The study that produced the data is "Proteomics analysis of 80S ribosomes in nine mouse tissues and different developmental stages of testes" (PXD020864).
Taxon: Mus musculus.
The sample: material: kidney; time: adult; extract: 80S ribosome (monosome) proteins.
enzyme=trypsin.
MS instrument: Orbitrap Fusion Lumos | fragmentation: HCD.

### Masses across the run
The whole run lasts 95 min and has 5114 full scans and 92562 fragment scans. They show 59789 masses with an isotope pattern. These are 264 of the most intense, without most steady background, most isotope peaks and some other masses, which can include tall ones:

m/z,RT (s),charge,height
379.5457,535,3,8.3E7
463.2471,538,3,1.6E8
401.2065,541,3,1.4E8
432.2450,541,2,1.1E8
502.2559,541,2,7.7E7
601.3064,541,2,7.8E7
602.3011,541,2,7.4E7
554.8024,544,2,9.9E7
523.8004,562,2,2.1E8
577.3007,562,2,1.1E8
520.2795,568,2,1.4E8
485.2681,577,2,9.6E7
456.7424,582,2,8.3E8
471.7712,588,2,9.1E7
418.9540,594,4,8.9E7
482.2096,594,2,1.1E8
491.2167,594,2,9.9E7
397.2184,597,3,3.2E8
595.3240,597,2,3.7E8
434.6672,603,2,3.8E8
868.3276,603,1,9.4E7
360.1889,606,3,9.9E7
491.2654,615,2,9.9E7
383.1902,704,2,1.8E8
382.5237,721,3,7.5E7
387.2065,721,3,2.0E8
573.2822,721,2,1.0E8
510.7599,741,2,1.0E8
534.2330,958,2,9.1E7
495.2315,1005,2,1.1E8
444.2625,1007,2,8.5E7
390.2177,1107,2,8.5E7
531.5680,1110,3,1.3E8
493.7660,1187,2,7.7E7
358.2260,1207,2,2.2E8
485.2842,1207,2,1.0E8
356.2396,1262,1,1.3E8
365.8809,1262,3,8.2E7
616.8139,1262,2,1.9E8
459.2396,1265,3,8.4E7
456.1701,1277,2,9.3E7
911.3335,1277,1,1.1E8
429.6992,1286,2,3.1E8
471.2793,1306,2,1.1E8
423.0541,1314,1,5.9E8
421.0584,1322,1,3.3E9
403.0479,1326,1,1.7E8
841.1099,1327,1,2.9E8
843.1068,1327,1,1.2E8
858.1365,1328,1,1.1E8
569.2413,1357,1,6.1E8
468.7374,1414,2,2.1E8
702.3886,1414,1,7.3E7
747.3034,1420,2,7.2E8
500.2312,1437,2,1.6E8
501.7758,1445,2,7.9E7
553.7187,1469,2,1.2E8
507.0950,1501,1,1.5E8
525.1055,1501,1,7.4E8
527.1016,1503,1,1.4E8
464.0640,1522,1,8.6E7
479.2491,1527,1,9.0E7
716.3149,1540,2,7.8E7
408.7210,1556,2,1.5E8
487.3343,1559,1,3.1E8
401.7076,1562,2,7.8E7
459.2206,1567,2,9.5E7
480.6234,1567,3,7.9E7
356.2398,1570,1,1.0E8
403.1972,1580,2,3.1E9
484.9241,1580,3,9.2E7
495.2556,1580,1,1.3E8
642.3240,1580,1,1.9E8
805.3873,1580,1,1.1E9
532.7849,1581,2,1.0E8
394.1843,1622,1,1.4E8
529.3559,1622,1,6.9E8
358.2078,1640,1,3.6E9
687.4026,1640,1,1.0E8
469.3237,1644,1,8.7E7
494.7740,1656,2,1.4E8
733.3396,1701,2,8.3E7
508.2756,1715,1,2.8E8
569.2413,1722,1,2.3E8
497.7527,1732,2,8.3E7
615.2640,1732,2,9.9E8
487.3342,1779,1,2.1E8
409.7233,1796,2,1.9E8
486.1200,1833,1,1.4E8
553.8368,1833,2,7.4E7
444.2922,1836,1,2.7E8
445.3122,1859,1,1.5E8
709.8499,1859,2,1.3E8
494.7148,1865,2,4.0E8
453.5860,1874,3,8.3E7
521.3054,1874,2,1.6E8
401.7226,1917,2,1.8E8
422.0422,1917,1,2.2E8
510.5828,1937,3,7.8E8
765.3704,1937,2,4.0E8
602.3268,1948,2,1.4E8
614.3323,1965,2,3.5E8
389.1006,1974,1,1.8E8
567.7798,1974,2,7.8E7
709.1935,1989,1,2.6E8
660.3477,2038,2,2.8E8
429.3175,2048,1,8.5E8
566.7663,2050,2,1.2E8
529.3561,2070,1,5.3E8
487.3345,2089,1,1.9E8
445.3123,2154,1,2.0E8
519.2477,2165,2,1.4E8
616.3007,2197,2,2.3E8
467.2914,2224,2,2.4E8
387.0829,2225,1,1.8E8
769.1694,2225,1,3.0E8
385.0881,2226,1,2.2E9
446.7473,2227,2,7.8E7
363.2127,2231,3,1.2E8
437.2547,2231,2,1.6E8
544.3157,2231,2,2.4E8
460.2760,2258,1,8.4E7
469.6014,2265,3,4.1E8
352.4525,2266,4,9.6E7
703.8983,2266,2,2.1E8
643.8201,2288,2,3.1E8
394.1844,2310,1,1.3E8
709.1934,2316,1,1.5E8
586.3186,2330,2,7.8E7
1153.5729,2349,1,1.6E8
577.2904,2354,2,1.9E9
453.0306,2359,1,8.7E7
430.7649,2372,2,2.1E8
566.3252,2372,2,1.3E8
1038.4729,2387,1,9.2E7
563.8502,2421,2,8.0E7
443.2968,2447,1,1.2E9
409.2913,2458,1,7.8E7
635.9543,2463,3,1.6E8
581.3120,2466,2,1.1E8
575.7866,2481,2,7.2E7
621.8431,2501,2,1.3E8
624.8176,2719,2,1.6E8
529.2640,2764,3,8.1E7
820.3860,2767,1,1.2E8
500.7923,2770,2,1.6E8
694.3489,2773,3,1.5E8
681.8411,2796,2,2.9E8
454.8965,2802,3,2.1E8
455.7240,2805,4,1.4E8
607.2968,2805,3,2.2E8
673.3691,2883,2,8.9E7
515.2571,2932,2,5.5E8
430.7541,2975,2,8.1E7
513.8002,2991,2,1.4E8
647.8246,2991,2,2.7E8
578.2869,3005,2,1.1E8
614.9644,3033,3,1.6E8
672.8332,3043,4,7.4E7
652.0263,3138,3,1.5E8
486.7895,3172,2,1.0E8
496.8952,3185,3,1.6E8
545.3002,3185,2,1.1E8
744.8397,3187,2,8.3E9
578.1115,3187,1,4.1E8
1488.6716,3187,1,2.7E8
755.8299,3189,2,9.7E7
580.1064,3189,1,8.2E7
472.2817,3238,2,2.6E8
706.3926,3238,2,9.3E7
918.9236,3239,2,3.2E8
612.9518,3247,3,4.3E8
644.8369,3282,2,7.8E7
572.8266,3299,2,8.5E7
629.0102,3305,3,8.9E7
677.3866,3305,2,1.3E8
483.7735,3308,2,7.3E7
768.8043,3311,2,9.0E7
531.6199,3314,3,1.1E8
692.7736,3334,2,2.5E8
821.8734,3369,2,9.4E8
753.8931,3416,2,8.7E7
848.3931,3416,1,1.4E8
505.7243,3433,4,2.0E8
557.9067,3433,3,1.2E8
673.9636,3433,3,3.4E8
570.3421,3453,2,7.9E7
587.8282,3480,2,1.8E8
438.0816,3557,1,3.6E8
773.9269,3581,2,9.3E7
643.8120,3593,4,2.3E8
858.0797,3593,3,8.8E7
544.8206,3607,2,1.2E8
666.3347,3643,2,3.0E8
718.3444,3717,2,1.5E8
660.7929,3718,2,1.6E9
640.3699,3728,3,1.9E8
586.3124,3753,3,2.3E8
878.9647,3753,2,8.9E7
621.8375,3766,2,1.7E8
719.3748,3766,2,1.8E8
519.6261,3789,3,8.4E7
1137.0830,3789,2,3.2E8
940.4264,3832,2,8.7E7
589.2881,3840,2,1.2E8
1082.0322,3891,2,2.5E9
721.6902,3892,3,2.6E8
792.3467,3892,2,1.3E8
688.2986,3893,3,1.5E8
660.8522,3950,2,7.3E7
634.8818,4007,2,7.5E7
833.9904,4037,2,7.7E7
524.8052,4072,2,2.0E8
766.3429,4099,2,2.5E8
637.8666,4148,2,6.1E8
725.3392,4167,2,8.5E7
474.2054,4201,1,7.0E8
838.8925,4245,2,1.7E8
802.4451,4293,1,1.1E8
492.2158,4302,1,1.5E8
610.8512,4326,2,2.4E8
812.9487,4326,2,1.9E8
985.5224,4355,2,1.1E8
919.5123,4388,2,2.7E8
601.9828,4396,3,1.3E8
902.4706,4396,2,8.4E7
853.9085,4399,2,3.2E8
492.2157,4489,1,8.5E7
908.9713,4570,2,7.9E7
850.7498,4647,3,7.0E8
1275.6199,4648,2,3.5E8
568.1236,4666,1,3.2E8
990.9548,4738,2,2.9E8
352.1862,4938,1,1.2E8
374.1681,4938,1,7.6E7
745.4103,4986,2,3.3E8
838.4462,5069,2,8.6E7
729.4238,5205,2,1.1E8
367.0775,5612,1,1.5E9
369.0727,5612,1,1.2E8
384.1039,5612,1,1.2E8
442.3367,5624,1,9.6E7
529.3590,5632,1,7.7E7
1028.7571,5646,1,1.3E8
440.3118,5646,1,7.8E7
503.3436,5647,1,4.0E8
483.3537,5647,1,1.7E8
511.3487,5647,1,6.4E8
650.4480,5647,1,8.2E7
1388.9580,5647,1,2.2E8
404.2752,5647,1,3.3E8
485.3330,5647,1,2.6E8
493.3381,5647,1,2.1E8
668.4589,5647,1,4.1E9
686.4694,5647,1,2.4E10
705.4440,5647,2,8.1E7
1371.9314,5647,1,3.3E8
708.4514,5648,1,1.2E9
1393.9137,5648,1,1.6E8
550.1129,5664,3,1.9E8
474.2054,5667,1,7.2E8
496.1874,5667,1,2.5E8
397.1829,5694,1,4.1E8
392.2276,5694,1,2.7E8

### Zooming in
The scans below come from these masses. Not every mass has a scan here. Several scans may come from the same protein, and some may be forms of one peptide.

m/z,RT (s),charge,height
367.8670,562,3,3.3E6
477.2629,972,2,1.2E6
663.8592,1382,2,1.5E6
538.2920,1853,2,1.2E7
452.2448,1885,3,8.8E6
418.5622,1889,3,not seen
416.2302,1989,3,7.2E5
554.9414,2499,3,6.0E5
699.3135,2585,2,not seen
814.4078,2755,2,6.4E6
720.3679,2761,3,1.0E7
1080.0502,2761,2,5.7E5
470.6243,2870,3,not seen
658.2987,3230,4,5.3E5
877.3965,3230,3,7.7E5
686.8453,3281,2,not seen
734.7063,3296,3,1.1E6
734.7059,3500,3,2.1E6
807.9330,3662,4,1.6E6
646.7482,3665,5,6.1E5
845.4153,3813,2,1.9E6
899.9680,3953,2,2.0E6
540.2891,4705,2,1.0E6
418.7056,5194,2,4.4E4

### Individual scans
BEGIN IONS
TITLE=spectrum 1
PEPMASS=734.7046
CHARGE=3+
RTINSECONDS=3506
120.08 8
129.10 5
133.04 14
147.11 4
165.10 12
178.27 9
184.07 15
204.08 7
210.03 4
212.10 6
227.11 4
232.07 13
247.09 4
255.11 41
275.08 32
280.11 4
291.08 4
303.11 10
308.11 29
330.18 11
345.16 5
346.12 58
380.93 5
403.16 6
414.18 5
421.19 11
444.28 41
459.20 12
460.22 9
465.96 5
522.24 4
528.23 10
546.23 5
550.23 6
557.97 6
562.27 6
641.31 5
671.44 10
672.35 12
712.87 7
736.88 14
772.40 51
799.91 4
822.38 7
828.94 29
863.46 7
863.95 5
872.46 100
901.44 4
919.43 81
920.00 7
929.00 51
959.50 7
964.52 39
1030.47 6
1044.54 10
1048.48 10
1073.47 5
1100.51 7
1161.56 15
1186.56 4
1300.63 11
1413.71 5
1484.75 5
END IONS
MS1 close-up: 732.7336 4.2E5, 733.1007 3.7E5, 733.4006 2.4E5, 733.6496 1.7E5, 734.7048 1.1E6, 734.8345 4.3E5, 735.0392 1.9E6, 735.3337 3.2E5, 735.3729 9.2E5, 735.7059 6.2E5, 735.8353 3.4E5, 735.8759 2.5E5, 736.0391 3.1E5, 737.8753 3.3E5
Proposed sequence: (+43.01)-AC(+57.02)ALSIAESC(+57.02)RPGDKVPSIK - medium, 80%; other - very low, 20%
Peak assignments: 129.10 is y1-H2O, 133.04 is C(cam) immonium, 147.11 is y1, 204.08 is int. C(+57.02)A-CO, 232.07 is int. C(+57.02)A, 247.09 is a2, 275.08 is b2, 345.16 is int. C(+57.02)AL, 346.12 is b3, 444.28 is y4, 459.20 is b4, 528.23 is b5-H2O, 546.23 is b5, 641.31 is b6-H2O, 671.44 is y6, 672.35 is y12 2+, 736.88 is y13 2+, 772.40 is y14 2+, 828.94 is y15 2+, 863.95 is y16-NH3 2+, 872.46 is y16 2+, 919.43 is b17-H2O 2+, 920.00 is y17-H2O 2+, 929.00 is y17 2+, 964.52 is y18 2+, 1044.54 is y19 2+

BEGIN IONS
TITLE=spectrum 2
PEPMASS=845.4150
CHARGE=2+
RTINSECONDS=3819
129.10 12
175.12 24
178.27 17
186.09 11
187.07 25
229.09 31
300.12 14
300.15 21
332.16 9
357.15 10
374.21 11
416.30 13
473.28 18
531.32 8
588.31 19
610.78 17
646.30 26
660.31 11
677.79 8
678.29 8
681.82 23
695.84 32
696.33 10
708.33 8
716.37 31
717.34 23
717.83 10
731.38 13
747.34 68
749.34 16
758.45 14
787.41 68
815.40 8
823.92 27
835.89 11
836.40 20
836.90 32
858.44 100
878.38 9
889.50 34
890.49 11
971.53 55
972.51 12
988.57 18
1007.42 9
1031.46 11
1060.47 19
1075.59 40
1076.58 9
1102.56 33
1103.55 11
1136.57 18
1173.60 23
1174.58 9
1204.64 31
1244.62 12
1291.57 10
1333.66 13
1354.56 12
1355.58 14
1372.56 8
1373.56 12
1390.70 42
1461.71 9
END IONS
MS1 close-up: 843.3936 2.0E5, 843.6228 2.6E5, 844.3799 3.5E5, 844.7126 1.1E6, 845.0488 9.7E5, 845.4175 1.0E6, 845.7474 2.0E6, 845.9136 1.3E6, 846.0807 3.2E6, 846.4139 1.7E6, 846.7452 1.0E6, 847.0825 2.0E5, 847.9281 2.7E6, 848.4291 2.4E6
Proposed sequence: (+43.01)-ANAGEESVMNLDKLR - medium, 80%; other - very low, 20%
Peak assignments: 175.12 is y1, 229.09 is b2, 357.15 is b4, 416.30 is y3, 531.32 is y4, 695.84 is y12 2+, 731.38 is y13 2+, 749.34 is b14-H2O 2+, 758.45 is y6, 836.40 is precursor-H2O 2+, 836.90 is precursor-NH3 2+, 889.50 is y7, 971.53 is y8-NH3, 988.57 is y8, 1075.59 is y9, 1204.64 is y10, 1333.66 is y11, 1390.70 is y12, 1461.71 is y13

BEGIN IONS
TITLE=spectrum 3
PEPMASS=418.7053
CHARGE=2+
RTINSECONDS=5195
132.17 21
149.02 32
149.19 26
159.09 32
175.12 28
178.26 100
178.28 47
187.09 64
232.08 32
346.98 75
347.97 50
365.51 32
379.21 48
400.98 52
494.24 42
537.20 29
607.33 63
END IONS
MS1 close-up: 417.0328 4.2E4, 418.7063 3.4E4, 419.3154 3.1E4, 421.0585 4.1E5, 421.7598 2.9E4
Proposed sequence: not identified

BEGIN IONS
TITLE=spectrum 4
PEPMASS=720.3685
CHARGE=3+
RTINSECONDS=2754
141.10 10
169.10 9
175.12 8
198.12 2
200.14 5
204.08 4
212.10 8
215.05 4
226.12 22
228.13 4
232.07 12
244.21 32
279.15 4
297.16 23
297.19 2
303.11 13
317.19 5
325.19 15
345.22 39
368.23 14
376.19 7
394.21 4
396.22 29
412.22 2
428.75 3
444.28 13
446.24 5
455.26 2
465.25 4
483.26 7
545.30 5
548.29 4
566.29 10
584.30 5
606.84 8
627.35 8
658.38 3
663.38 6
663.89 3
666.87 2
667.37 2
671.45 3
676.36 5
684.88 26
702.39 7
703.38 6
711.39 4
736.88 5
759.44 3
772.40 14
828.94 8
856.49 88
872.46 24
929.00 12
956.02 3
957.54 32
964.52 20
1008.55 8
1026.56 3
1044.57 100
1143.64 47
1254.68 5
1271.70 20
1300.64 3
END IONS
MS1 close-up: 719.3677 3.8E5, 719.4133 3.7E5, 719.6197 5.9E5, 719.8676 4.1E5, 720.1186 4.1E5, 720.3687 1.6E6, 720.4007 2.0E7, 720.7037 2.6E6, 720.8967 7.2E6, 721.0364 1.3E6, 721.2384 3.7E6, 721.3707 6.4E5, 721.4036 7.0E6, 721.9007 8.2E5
Proposed sequence: AC(+57.02)ALSIAESC(+57.02)RPGDKVPSIK - fairly high, 90%
Peak assignments: 204.08 is a2, 232.07 is b2, 303.11 is b3, 444.28 is y4, 671.45 is y6, 736.88 is y13 2+, 772.40 is y14 2+, 828.94 is y15 2+, 872.46 is y16 2+, 929.00 is y17 2+, 964.52 is y18 2+
Likely also present: APQVSTPTLVEAAR (2+), giving 169.10 is b2, 175.12 is y1, 297.16 is b3, 317.19 is y3, 396.22 is b4, 446.24 is y4, 483.26 is b5, 545.30 is y5, 584.30 is b6, 658.38 is y6, 759.44 is y7, 856.49 is y8, 957.54 is y9, 1044.57 is y10, 1143.64 is y11, 1271.70 is y12

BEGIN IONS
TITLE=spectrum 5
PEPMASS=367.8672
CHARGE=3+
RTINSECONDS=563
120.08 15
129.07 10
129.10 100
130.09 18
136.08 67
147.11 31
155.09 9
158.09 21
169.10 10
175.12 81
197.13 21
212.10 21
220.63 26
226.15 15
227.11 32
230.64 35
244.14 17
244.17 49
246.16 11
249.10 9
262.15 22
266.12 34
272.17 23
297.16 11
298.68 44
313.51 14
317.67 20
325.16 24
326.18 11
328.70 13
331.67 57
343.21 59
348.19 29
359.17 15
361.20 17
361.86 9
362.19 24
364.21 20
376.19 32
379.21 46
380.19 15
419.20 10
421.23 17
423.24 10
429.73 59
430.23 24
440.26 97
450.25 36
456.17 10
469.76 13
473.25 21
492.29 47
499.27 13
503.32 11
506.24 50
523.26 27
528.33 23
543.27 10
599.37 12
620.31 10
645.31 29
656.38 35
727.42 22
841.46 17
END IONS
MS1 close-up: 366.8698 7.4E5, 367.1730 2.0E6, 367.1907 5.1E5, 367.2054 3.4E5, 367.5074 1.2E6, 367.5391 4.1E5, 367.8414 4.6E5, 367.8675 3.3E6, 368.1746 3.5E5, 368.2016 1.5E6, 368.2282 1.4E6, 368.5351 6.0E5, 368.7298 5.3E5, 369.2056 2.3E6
Proposed sequence: YPNAGAGAKPR - medium, 75%; YPNAGAGKAPR - very low, 10%; SRFDRPPAR - very low, 5%
Peak assignments, assuming the first: 136.08 is Y immonium, 158.09 is y1-NH3, 175.12 is y1, 272.17 is y2, 313.51 is y10 3+, 328.70 is y7 2+, 361.86 is precursor-H2O 3+, 362.19 is precursor-NH3 3+, 364.21 is y8 2+, 421.23 is y9 2+, 469.76 is y10 2+, 528.33 is y5, 599.37 is y6, 656.38 is y7, 727.42 is y8, 841.46 is y9

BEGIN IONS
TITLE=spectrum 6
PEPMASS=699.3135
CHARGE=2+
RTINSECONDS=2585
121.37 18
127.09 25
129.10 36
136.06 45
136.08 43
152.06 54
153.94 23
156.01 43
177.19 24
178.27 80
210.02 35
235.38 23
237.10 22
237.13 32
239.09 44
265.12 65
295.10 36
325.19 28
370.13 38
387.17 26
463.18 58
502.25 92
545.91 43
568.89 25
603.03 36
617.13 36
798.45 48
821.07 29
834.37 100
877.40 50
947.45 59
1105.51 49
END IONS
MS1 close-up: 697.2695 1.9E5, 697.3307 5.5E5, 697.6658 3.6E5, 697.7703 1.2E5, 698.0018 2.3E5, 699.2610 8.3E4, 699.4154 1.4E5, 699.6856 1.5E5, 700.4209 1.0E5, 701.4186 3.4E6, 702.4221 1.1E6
Proposed sequence: EYSALSNMPEEK - fairly high, 90%
Peak assignments: 129.10 is y1-H2O, 136.08 is Y immonium, 265.12 is a2, 502.25 is y4, 834.37 is y7, 947.45 is y8, 1105.51 is y10

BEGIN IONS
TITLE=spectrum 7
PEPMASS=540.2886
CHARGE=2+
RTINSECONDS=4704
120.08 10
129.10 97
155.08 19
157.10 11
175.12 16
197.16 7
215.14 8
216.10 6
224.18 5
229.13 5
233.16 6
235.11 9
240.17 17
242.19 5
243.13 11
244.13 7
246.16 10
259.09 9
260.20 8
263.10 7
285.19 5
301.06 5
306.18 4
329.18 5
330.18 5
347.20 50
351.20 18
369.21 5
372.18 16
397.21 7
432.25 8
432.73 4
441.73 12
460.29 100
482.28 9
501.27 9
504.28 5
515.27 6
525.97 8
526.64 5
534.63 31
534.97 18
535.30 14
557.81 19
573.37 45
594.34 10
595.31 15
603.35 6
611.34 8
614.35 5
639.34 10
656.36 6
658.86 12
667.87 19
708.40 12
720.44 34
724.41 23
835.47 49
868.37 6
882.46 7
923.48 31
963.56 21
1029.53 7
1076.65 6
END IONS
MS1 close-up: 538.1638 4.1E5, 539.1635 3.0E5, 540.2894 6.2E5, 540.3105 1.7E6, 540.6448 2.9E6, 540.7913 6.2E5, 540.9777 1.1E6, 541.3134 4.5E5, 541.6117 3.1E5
Proposed sequence: (+43.01)-ISQLYGDLK - medium, 70%; other - very low, 30%
Peak assignments: 129.10 is a1, 157.10 is b1, 242.19 is y2-H2O, 244.13 is b2, 260.20 is y2, 432.25 is y4, 595.31 is y5, 708.40 is y6, 923.48 is y8

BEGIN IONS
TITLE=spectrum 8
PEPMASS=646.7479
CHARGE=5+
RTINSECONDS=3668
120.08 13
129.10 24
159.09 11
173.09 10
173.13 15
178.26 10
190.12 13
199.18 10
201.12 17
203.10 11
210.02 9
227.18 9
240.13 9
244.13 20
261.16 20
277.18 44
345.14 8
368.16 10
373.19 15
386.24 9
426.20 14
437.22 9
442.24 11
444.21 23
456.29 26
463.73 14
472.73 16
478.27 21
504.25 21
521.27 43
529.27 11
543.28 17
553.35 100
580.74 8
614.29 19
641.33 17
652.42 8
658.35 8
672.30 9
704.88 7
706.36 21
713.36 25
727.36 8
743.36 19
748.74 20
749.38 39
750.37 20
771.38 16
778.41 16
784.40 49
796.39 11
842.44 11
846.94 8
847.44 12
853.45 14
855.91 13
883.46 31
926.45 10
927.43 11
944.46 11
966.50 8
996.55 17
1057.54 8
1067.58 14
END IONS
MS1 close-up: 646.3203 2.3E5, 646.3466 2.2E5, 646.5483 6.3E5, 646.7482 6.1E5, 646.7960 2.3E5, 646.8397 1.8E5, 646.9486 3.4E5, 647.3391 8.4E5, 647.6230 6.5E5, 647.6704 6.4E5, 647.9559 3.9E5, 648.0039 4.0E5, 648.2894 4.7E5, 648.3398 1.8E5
Proposed sequence: TGKVTLEYRPVIDKTLNEADC(+57.02)ATVPPAIR with an M+2 precursor - low, 55%; other - low, 45%
Peak assignments: 277.18 is y5 2+, 386.24 is b4, 456.29 is y4, 553.35 is y5, 652.42 is y6, 748.74 is b20 3+

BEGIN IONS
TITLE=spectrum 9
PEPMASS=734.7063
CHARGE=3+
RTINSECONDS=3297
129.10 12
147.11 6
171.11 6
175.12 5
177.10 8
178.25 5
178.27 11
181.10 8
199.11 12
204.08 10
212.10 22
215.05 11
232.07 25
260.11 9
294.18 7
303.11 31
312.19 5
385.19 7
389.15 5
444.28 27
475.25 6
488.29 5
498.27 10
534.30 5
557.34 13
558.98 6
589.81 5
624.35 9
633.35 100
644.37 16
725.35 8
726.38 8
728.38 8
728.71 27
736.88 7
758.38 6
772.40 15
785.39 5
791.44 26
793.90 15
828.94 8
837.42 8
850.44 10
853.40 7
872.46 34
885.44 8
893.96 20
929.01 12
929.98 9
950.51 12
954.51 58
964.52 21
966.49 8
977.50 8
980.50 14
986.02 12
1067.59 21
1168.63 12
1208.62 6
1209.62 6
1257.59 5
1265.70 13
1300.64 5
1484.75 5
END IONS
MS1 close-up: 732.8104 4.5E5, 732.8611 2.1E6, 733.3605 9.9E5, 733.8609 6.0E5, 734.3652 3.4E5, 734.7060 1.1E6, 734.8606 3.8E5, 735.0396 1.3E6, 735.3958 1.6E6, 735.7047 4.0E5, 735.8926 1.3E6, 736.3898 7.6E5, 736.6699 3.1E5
Proposed sequence: AC(+57.02)ALSIAESC(+57.02)RPGDK(+43.01)VPSIK - very low, 35%; other - medium, 65%
Peak assignments: 129.10 is y1-H2O, 147.11 is y1, 204.08 is a2, 232.07 is b2, 303.11 is b3, 444.28 is y4, 728.71 is precursor-H2O 3+, 758.38 is y13 2+, 785.39 is y14-NH3 2+, 793.90 is y14 2+, 850.44 is y15 2+, 885.44 is y16-NH3 2+, 893.96 is y16 2+, 977.50 is y18-NH3 2+, 986.02 is y18 2+

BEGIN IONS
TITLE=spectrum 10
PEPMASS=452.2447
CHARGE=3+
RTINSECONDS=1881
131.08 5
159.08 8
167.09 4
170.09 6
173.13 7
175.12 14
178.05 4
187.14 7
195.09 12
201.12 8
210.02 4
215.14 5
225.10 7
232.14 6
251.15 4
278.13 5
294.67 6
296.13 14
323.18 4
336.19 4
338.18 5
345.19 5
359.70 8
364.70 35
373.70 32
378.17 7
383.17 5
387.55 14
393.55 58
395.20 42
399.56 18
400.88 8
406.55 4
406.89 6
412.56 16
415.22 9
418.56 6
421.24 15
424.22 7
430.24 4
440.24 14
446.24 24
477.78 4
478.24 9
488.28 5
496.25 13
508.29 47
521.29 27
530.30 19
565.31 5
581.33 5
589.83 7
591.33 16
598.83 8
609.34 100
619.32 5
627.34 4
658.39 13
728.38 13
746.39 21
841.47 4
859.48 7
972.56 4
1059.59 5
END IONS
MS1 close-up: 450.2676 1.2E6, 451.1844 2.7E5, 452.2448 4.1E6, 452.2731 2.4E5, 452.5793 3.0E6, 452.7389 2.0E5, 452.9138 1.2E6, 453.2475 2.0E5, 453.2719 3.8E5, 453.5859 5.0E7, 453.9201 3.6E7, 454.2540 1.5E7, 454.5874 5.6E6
Proposed sequence: TGHSLLHTLYGR - high, 99%
Peak assignments: 131.08 is a2, 159.08 is b2, 167.09 is int. GH-CO, 173.13 is int. SL-CO, 175.12 is y1, 187.14 is int. TL-CO, 195.09 is int. GH, 201.12 is int. SL, 215.14 is int. TL, 225.10 is int. HS, 232.14 is y2, 251.15 is int. LH, 278.13 is b3-H2O, 296.13 is b3, 338.18 is int. HSL, 364.70 is b7-H2O 2+, 373.70 is b7 2+, 378.17 is y3-NH3, 383.17 is b4, 395.20 is y3, 399.56 is y10 3+, 415.22 is b8-H2O 2+, 418.56 is y11 3+, 421.24 is y7-H2O 2+, 424.22 is b8 2+, 430.24 is y7 2+, 446.24 is precursor-H2O 3+, 477.78 is y8-H2O 2+, 478.24 is b5-H2O, 496.25 is b5, 508.29 is y4, 521.29 is y9-H2O 2+, 530.30 is y9 2+, 589.83 is y10-H2O 2+, 591.33 is b6-H2O, 598.83 is y10 2+, 609.34 is b6, 627.34 is y11 2+, 728.38 is b7-H2O, 746.39 is b7, 841.47 is y7-H2O, 859.48 is y7, 972.56 is y8, 1059.59 is y9

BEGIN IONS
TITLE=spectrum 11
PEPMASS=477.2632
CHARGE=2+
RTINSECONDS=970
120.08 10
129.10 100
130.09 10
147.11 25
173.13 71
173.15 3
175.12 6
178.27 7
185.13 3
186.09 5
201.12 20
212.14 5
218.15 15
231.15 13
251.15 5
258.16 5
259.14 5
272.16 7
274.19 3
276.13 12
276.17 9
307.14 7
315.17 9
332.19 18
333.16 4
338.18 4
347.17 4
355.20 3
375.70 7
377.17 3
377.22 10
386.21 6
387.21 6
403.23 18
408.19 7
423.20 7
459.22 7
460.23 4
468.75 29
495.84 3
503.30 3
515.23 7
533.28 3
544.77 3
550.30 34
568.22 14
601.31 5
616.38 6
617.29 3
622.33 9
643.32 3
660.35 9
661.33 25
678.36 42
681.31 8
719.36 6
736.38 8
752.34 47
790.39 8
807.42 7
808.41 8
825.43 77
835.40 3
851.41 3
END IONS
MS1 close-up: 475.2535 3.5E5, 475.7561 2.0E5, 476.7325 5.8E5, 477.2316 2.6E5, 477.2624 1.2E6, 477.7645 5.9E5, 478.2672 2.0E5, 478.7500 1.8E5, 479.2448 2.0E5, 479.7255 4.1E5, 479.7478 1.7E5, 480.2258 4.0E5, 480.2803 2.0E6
Proposed sequence: KFQFANAK - high, 99%
Peak assignments: 120.08 is F immonium, 129.10 is y1-H2O, 130.09 is y1-NH3, 147.11 is y1, 186.09 is int. AN, 201.12 is y2-NH3, 218.15 is y2, 258.16 is b2-H2O, 259.14 is b2-NH3, 276.13 is int. FQ, 276.17 is b2, 315.17 is y3-NH3, 332.19 is y3, 333.16 is int. FAN, 347.17 is int. QFA, 386.21 is b3-H2O, 387.21 is b3-NH3, 403.23 is y4, 423.20 is int. FQF, 468.75 is precursor-NH3 2+, 550.30 is y5, 622.33 is b5, 661.33 is y6-NH3, 678.36 is y6, 719.36 is b6-NH3, 736.38 is b6, 790.39 is b7-NH3, 807.42 is b7, 808.41 is y7-NH3, 825.43 is y7
Likely also present: TVALC(+57.02)TC(+57.02)K (2+), giving 272.16 is b3, 307.14 is y2, 408.19 is y3, 568.22 is y4, 681.31 is y5, 752.34 is y6, 851.41 is y7

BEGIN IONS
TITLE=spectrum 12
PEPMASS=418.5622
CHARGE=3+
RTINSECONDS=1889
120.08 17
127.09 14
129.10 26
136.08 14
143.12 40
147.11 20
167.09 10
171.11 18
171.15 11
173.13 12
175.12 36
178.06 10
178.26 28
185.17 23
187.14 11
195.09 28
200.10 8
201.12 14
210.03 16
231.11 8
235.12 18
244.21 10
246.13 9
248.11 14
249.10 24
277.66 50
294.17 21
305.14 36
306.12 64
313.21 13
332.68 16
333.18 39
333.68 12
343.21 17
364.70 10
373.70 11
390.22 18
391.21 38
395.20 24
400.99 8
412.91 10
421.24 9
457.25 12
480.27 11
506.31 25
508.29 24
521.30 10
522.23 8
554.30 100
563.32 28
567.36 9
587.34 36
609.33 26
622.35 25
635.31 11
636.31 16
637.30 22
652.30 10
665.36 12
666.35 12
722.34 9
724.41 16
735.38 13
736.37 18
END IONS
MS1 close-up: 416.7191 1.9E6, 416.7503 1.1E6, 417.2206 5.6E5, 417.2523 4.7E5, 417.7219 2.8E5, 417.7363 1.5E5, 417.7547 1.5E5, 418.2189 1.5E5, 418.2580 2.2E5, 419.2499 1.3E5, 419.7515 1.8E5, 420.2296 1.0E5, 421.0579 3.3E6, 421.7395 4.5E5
Against scan 10, this peptide measures about 101.05 Da lighter. The peaks in common include that scan's y1. Shifted by that mass, divided by the ion's charge: that scan's b3 to 195.09 (b2 here), b5 to 395.20 (b4 here), b6 to 508.29 (b5 here), b8 2+ to 373.70 (b7 2+ here).
Proposed sequence: GHSLLHTLYGR - high, 98%
Peak assignments: 136.08 is Y immonium, 167.09 is a2, 175.12 is y1, 195.09 is b2, 364.70 is b7-H2O 2+, 373.70 is b7 2+, 395.20 is b4, 421.24 is b8-H2O 2+, 508.29 is b5, 521.30 is y9-H2O 2+, 609.33 is y5

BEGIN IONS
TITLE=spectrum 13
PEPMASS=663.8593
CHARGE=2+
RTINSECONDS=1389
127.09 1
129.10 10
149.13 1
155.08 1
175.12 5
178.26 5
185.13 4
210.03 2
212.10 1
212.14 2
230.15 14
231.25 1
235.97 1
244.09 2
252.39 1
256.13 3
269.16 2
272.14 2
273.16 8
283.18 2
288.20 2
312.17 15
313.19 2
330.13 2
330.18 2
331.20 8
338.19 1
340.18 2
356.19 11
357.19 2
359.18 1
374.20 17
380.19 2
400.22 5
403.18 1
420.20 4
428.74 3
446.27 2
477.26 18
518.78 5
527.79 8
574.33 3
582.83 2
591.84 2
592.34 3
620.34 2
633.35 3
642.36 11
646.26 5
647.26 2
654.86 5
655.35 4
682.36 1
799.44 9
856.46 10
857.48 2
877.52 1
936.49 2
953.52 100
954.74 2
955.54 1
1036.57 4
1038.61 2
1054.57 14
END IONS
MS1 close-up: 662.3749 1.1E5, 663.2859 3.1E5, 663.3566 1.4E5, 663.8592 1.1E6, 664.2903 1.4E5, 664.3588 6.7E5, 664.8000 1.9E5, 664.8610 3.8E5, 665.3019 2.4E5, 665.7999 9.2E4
Proposed sequence: (+43.01)-TKTPGPGAQSALR - low, 60%; TK(+43.01)TPGPGAQSALR - very low, 25%; other - very low, 15%
Too few site-determining ions to place the modification firmly.
Peak assignments, assuming the first: 127.09 is int. PG-CO, 155.08 is int. PG, 175.12 is y1, 185.13 is int. AL, 212.10 is int. GPG, 212.14 is int. KT-H2O, 230.15 is int. KT, 256.13 is b2-NH3, 273.16 is b2, 288.20 is y2, 356.19 is b3-H2O, 374.20 is b3, 380.19 is int. PGPGA, 400.22 is y8 2+, 428.74 is y9 2+, 446.27 is y4, 477.26 is y10 2+, 518.78 is y11-H2O 2+, 527.79 is y11 2+, 574.33 is y5, 582.83 is y12-H2O 2+, 591.84 is y12 2+, 654.86 is precursor-H2O 2+, 655.35 is precursor-NH3 2+, 682.36 is b7, 799.44 is y8, 856.46 is y9, 936.49 is y10-NH3, 953.52 is y10, 1054.57 is y11

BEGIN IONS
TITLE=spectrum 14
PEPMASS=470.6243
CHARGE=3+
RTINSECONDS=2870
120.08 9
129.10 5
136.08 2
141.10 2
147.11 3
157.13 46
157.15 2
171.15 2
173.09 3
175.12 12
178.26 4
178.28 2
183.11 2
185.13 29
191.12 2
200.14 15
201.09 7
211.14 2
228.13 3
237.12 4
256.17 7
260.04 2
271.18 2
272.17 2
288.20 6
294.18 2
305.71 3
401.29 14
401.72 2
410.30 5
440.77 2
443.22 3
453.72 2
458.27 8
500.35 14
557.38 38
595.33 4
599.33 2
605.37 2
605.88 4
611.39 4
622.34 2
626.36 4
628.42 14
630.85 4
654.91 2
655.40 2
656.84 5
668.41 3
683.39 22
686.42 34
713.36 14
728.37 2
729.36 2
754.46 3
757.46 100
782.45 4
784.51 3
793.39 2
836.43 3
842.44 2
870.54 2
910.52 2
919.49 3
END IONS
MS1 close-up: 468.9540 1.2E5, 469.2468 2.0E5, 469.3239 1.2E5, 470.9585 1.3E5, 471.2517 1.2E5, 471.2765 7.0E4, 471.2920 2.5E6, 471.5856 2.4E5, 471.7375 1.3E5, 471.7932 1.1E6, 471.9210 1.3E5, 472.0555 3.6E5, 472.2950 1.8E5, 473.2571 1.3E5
Proposed sequence: RLSTPAGVQVILR - high, 99%
Peak assignments: 175.12 is y1, 228.13 is int. AGV, 271.18 is y2-NH3, 288.20 is y2, 401.29 is y3, 458.27 is b4, 500.35 is y4, 611.39 is y5-NH3, 626.36 is b6, 628.42 is y5, 683.39 is b7, 754.46 is a8, 782.45 is b8, 784.51 is y7

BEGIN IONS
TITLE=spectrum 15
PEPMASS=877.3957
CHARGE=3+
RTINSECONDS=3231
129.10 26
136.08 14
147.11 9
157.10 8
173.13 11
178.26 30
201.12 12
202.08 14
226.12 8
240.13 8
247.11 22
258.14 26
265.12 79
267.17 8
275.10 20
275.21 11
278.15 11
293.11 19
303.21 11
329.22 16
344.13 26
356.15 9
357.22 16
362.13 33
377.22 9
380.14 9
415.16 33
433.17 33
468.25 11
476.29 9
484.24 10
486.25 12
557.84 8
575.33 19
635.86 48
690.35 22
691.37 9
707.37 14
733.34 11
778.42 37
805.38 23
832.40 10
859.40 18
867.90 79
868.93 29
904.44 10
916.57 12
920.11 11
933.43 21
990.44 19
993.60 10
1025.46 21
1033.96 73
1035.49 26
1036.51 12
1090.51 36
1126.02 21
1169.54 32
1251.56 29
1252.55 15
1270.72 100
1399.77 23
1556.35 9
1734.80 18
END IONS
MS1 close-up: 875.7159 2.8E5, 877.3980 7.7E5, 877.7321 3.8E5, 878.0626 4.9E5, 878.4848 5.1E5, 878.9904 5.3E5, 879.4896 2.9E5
Proposed sequence: EYSALSNMPEEKSEMVDDNWKK - high, 99%
Peak assignments: 129.10 is y1-H2O, 136.08 is Y immonium, 147.11 is y1, 173.13 is int. LS-CO, 201.12 is int. LS, 202.08 is int. SN, 240.13 is int. EK-H2O, 258.14 is int. EK, 265.12 is a2, 275.10 is b2-H2O, 275.21 is y2, 293.11 is b2, 362.13 is b3-H2O, 380.14 is b3, 433.17 is b4-H2O, 484.24 is int. PEEK, 575.33 is y4, 690.35 is y5, 805.38 is y6, 859.40 is y14-NH3 2+, 867.90 is y14 2+, 904.44 is y7, 933.43 is y15 2+, 990.44 is y16 2+, 1025.46 is y17-NH3 2+, 1033.96 is y17 2+, 1035.49 is y8, 1090.51 is y18 2+, 1126.02 is y19 2+, 1169.54 is y20 2+, 1251.56 is y10, 1734.80 is y14

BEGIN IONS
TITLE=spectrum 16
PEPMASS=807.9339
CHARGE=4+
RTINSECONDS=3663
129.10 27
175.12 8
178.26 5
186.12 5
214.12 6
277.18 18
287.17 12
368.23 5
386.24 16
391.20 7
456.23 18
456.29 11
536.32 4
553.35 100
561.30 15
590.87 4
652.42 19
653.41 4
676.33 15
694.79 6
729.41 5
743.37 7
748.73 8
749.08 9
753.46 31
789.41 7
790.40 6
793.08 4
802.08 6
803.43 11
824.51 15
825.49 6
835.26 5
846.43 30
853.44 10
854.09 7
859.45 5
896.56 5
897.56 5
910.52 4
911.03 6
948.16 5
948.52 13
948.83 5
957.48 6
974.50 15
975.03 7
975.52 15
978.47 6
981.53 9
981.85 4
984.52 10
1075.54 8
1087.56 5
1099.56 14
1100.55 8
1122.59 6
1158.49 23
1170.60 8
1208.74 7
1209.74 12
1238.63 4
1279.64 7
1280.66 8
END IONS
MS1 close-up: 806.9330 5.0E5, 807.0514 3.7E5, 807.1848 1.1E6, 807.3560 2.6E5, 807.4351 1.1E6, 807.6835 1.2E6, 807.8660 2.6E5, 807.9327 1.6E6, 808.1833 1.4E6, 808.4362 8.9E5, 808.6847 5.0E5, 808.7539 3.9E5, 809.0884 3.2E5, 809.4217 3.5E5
Proposed sequence: TGKVTLEYRPVIDKTLNEADC(+57.02)ATVPPAIR with an M+1 precursor - fairly high, 90%
Peak assignments: 175.12 is y1, 186.12 is int. GK, 277.18 is y5 2+, 287.17 is b3, 368.23 is b4-H2O, 386.24 is b4, 456.29 is y4, 536.32 is y5-NH3, 553.35 is y5, 652.42 is y6, 729.41 is b7, 748.73 is b20 3+, 753.46 is y7, 802.08 is b21 3+, 803.43 is precursor-NH3 4+, 824.51 is y8, 859.45 is b23 3+, 948.16 is y25 3+, 984.52 is y9, 1099.56 is y10, 1122.59 is b20 2+, 1170.60 is y11, 1279.64 is b23-H2O 2+

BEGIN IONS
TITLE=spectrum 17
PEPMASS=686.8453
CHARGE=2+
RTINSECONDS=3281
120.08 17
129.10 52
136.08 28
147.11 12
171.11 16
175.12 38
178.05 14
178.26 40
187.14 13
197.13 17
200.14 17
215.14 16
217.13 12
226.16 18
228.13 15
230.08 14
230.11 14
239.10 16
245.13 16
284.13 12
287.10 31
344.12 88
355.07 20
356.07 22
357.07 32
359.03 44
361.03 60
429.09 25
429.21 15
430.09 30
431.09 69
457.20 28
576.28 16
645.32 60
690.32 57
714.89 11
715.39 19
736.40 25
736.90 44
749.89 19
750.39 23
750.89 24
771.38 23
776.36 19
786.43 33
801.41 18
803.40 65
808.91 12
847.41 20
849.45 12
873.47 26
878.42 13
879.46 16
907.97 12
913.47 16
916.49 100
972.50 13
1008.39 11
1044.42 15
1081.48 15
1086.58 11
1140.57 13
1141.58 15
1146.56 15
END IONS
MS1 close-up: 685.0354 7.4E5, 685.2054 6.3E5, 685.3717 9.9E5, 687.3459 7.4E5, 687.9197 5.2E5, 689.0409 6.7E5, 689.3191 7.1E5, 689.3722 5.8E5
Proposed sequence: (+43.01)-GEGGILINSQGER - fairly high, 85%; other - very low, 15%
Peak assignments: 175.12 is y1, 228.13 is int. GGI, 230.08 is b2, 287.10 is b3, 344.12 is b4, 429.21 is a5, 457.20 is b5, 576.28 is y5, 690.32 is y6, 803.40 is y7, 916.49 is y8, 1086.58 is y10

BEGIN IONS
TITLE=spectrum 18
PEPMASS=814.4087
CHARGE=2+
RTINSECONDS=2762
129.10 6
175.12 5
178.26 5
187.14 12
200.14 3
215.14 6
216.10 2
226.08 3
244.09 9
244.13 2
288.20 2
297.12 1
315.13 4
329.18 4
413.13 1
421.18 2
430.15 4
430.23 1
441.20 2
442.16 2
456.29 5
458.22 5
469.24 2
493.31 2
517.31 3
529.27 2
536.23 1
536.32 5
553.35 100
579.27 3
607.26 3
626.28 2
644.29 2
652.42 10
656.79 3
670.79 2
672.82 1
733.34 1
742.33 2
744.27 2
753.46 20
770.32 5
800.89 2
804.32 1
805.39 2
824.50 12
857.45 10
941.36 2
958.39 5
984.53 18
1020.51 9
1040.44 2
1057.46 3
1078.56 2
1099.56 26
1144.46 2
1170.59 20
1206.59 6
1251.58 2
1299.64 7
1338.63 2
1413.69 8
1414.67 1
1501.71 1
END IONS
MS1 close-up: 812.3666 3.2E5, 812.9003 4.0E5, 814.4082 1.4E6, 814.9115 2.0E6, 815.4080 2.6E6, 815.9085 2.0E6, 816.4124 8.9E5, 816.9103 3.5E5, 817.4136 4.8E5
Proposed sequence: TLNEADC(+57.02)ATVPPAIR - high, 99%
Peak assignments: 175.12 is y1, 187.14 is a2, 215.14 is b2, 216.10 is int. NE-CO, 226.08 is int. NE-H2O, 244.09 is int. NE, 288.20 is y2, 329.18 is b3, 430.23 is a4, 441.20 is b4-NH3, 456.29 is y4, 458.22 is b4, 536.32 is y5-NH3, 553.35 is y5, 626.28 is b6-H2O, 644.29 is b6, 652.42 is y6, 753.46 is y7, 804.32 is b7, 824.50 is y8, 958.39 is b9-H2O, 984.53 is y9, 1057.46 is b10-H2O, 1099.56 is y10, 1170.59 is y11, 1299.64 is y12, 1413.69 is y13

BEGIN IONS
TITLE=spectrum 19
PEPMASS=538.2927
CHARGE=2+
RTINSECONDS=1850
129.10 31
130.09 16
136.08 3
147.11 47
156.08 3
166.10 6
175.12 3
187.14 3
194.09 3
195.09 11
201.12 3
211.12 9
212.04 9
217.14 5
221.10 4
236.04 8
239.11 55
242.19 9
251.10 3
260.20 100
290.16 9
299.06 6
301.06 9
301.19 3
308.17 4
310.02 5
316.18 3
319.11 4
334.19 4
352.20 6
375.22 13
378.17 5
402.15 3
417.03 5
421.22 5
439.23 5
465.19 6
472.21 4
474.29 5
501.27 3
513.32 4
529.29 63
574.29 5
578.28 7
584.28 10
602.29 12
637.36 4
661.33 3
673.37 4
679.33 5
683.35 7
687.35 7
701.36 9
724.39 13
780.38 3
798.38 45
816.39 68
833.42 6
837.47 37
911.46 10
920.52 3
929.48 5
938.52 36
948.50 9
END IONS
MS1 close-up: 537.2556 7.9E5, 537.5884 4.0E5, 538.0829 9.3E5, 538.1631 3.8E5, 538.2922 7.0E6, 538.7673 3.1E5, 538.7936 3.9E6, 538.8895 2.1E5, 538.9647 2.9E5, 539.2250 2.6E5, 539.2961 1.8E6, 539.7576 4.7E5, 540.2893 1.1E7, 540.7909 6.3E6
Proposed sequence: HTLSYVDIK - high, 99%
Peak assignments: 129.10 is y1-H2O, 130.09 is y1-NH3, 136.08 is Y immonium, 147.11 is y1, 201.12 is int. LS, 211.12 is a2, 221.10 is b2-H2O, 239.11 is b2, 242.19 is y2-H2O, 251.10 is int. SY, 260.20 is y2, 334.19 is b3-H2O, 352.20 is b3, 375.22 is y3, 378.17 is int. YVD, 421.22 is b4-H2O, 439.23 is b4, 474.29 is y4, 529.29 is precursor-H2O 2+, 584.28 is b5-H2O, 602.29 is b5, 637.36 is y5, 673.37 is a6, 683.35 is b6-H2O, 701.36 is b6, 724.39 is y6, 798.38 is b7-H2O, 816.39 is b7, 837.47 is y7, 911.46 is b8-H2O, 929.48 is b8, 938.52 is y8

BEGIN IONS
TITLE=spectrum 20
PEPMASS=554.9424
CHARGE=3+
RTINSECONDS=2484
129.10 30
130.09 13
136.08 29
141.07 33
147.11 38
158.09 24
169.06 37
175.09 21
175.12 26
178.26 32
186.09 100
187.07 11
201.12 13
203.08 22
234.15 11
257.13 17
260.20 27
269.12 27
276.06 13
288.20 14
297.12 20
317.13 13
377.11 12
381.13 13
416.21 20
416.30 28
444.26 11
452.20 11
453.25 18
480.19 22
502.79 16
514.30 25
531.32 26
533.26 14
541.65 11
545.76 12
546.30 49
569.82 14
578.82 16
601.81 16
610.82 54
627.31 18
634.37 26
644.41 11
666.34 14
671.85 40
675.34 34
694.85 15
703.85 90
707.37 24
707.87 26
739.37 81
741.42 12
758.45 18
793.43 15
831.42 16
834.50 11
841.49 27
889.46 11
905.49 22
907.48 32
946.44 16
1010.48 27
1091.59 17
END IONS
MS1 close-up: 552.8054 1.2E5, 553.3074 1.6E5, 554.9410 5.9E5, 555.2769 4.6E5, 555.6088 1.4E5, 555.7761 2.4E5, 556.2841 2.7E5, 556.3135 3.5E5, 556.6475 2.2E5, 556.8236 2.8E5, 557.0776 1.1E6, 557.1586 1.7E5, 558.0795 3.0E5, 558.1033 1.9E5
Proposed sequence: ANAGEESVM(+15.99)NLDKLR - high, 99%
Peak assignments: 158.09 is a2, 169.06 is b2-NH3, 175.12 is y1, 186.09 is b2, 187.07 is int. GE, 257.13 is b3, 288.20 is y2, 297.12 is b4-NH3, 416.30 is y3, 453.25 is y7 2+, 502.79 is y8 2+, 514.30 is y4-NH3, 531.32 is y4, 546.30 is y9 2+, 578.82 is y10-CH4SO 2+, 601.81 is y10-H2O 2+, 610.82 is y10 2+, 644.41 is y5, 666.34 is y11-H2O 2+, 671.85 is y12-CH4SO 2+, 675.34 is y11 2+, 694.85 is y12-H2O 2+, 703.85 is y12 2+, 707.37 is y13-CH4SO 2+, 707.87 is y13-CH4SO 2+ isotope, 739.37 is y13 2+, 741.42 is y6-NH3, 758.45 is y6, 841.49 is y7-CH4SO, 905.49 is y7, 1091.59 is y9

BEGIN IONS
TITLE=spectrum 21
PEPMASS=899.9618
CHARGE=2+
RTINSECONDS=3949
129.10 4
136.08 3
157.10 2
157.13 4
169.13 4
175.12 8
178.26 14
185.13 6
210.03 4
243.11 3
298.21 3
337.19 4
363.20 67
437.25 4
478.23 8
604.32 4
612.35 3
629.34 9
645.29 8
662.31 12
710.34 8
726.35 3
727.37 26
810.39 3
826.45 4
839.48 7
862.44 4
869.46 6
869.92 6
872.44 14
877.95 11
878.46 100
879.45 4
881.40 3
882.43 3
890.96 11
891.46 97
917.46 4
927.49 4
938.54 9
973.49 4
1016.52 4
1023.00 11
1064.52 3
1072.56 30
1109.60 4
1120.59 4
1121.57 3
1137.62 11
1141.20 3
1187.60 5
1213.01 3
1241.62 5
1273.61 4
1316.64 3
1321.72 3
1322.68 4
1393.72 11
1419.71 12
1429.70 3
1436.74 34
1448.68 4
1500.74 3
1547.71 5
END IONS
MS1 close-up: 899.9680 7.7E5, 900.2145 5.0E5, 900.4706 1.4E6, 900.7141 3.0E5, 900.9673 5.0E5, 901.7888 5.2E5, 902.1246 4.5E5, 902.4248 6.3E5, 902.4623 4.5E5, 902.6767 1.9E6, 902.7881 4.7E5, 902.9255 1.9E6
Proposed sequence: (+43.01)-IGRIEDVTPIPSDSTR - medium, 80%; other - very low, 20%
Peak assignments: 129.10 is a1, 157.10 is b1, 175.12 is y1, 363.20 is y3, 478.23 is y4, 612.35 is b5, 645.29 is y6-NH3, 662.31 is y6, 710.34 is b6-NH3, 727.37 is b6, 826.45 is b7, 872.44 is y8, 890.96 is precursor-H2O 2+, 891.46 is precursor-NH3 2+, 927.49 is b8, 973.49 is y9, 1072.56 is y10, 1120.59 is b10-NH3, 1137.62 is b10, 1187.60 is y11, 1316.64 is y12, 1321.72 is b12, 1419.71 is b13-NH3, 1429.70 is y13, 1436.74 is b13

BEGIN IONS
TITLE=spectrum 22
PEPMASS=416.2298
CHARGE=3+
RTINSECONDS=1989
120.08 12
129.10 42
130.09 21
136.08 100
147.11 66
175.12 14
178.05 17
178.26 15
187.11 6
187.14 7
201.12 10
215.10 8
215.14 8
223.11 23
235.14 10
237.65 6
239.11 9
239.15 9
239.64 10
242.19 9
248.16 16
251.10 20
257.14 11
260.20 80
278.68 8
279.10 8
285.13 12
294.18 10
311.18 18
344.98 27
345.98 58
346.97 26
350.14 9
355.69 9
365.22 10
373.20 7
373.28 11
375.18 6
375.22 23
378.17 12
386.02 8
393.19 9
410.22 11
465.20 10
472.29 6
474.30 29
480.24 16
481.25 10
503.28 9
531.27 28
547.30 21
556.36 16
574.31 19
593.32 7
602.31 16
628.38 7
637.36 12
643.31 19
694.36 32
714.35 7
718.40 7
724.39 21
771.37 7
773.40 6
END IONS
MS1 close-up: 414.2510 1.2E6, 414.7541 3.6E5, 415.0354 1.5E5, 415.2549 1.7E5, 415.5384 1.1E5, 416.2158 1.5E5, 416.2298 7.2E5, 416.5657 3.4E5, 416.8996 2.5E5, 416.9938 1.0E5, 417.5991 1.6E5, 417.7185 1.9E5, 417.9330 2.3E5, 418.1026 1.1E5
Against scan 19, this peptide measures about 171.10 Da heavier. Recurring here: scan 19's y1, y2, y3, y4, y5 and y6. Shifted by that mass: scan 19's b2 to 410.22 (b3 here), b5 to 773.40 (b6 here).
Proposed sequence: (+43.01)-KHTLSYVDIK - low, 60%; K(+43.01)HTLSYVDIK - very low, 20%; other - very low, 20%
Too few site-determining ions to place the modification firmly.
Peak assignments, assuming the first: 129.10 is y1-H2O, 130.09 is y1-NH3, 136.08 is Y immonium, 147.11 is y1, 237.65 is y4 2+, 242.19 is y2-H2O, 260.20 is y2, 375.22 is y3, 378.17 is int. YVD, 393.19 is b3-NH3, 410.22 is b3, 465.20 is int. SYVD, 474.30 is y4, 637.36 is y5, 724.39 is y6, 773.40 is b6

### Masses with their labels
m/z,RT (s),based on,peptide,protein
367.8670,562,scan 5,YPNAGAGAKPR (uncertain),"Enpep, if the peptide is right"
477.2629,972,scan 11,KFQFANAK,Enpep
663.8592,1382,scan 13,(+43.01)-TKTPGPGAQSALR (site uncertain),Rps14
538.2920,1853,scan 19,HTLSYVDIK,Sdha
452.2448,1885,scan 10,TGHSLLHTLYGR,Sdha
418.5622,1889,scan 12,GHSLLHTLYGR,Sdha
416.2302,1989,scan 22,(+43.01)-KHTLSYVDIK (uncertain),"Sdha, if the peptide is right"
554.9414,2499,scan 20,ANAGEESVM(+15.99)NLDKLR,Sdha
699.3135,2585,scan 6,EYSALSNMPEEK,Enpep
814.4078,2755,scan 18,TLNEADC(+57.02)ATVPPAIR,Sdha
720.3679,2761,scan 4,AC(+57.02)ALSIAESC(+57.02)RPGDKVPSIK,Sdha
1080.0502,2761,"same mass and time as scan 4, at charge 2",AC(+57.02)ALSIAESC(+57.02)RPGDKVPSIK,Sdha
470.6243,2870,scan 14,RLSTPAGVQVILR,Mrpl34
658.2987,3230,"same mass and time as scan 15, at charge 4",EYSALSNMPEEKSEMVDDNWKK,Enpep
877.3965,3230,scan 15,EYSALSNMPEEKSEMVDDNWKK,Enpep
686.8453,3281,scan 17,(+43.01)-GEGGILINSQGER,Sdha
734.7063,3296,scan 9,AC(+57.02)ALSIAESC(+57.02)RPGDK(+43.01)VPSIK (only a guess),"Sdha, if the peptide is right"
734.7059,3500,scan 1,(+43.01)-AC(+57.02)ALSIAESC(+57.02)RPGDKVPSIK (uncertain),"Sdha, if the peptide is right"
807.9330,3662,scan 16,TGKVTLEYRPVIDKTLNEADC(+57.02)ATVPPAIR with an M+1 precursor,Sdha
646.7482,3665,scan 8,TGKVTLEYRPVIDKTLNEADC(+57.02)ATVPPAIR with an M+2 precursor (uncertain),"Sdha, if the peptide is right"
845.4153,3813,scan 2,(+43.01)-ANAGEESVMNLDKLR (uncertain),"Sdha, if the peptide is right"
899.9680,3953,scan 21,(+43.01)-IGRIEDVTPIPSDSTR (uncertain),"Rps14, if the peptide is right"
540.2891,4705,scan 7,(+43.01)-ISQLYGDLK (uncertain),"Sdha, if the peptide is right"
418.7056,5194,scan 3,not assigned,-

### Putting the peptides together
- Scans 4, 10, 12, 16, 17, 18, 19 and 20: 8 peptides of Succinate dehydrogenase [ubiquinone] flavoprotein subunit, mitochondrial (Sdha, Q8K2B3). These scans cover residues 196-207, 313-325, 466-500 and 625-662 of its 664 residues. Scans 1, 2, 7, 8, 9 and 22 may belong here too.
- Scans 6, 11 and 15: 3 peptides of Glutamyl aminopeptidase (Enpep, P16406). These scans cover residues 244-265 and 500-507 of its 945 residues. Scan 5 may belong here too.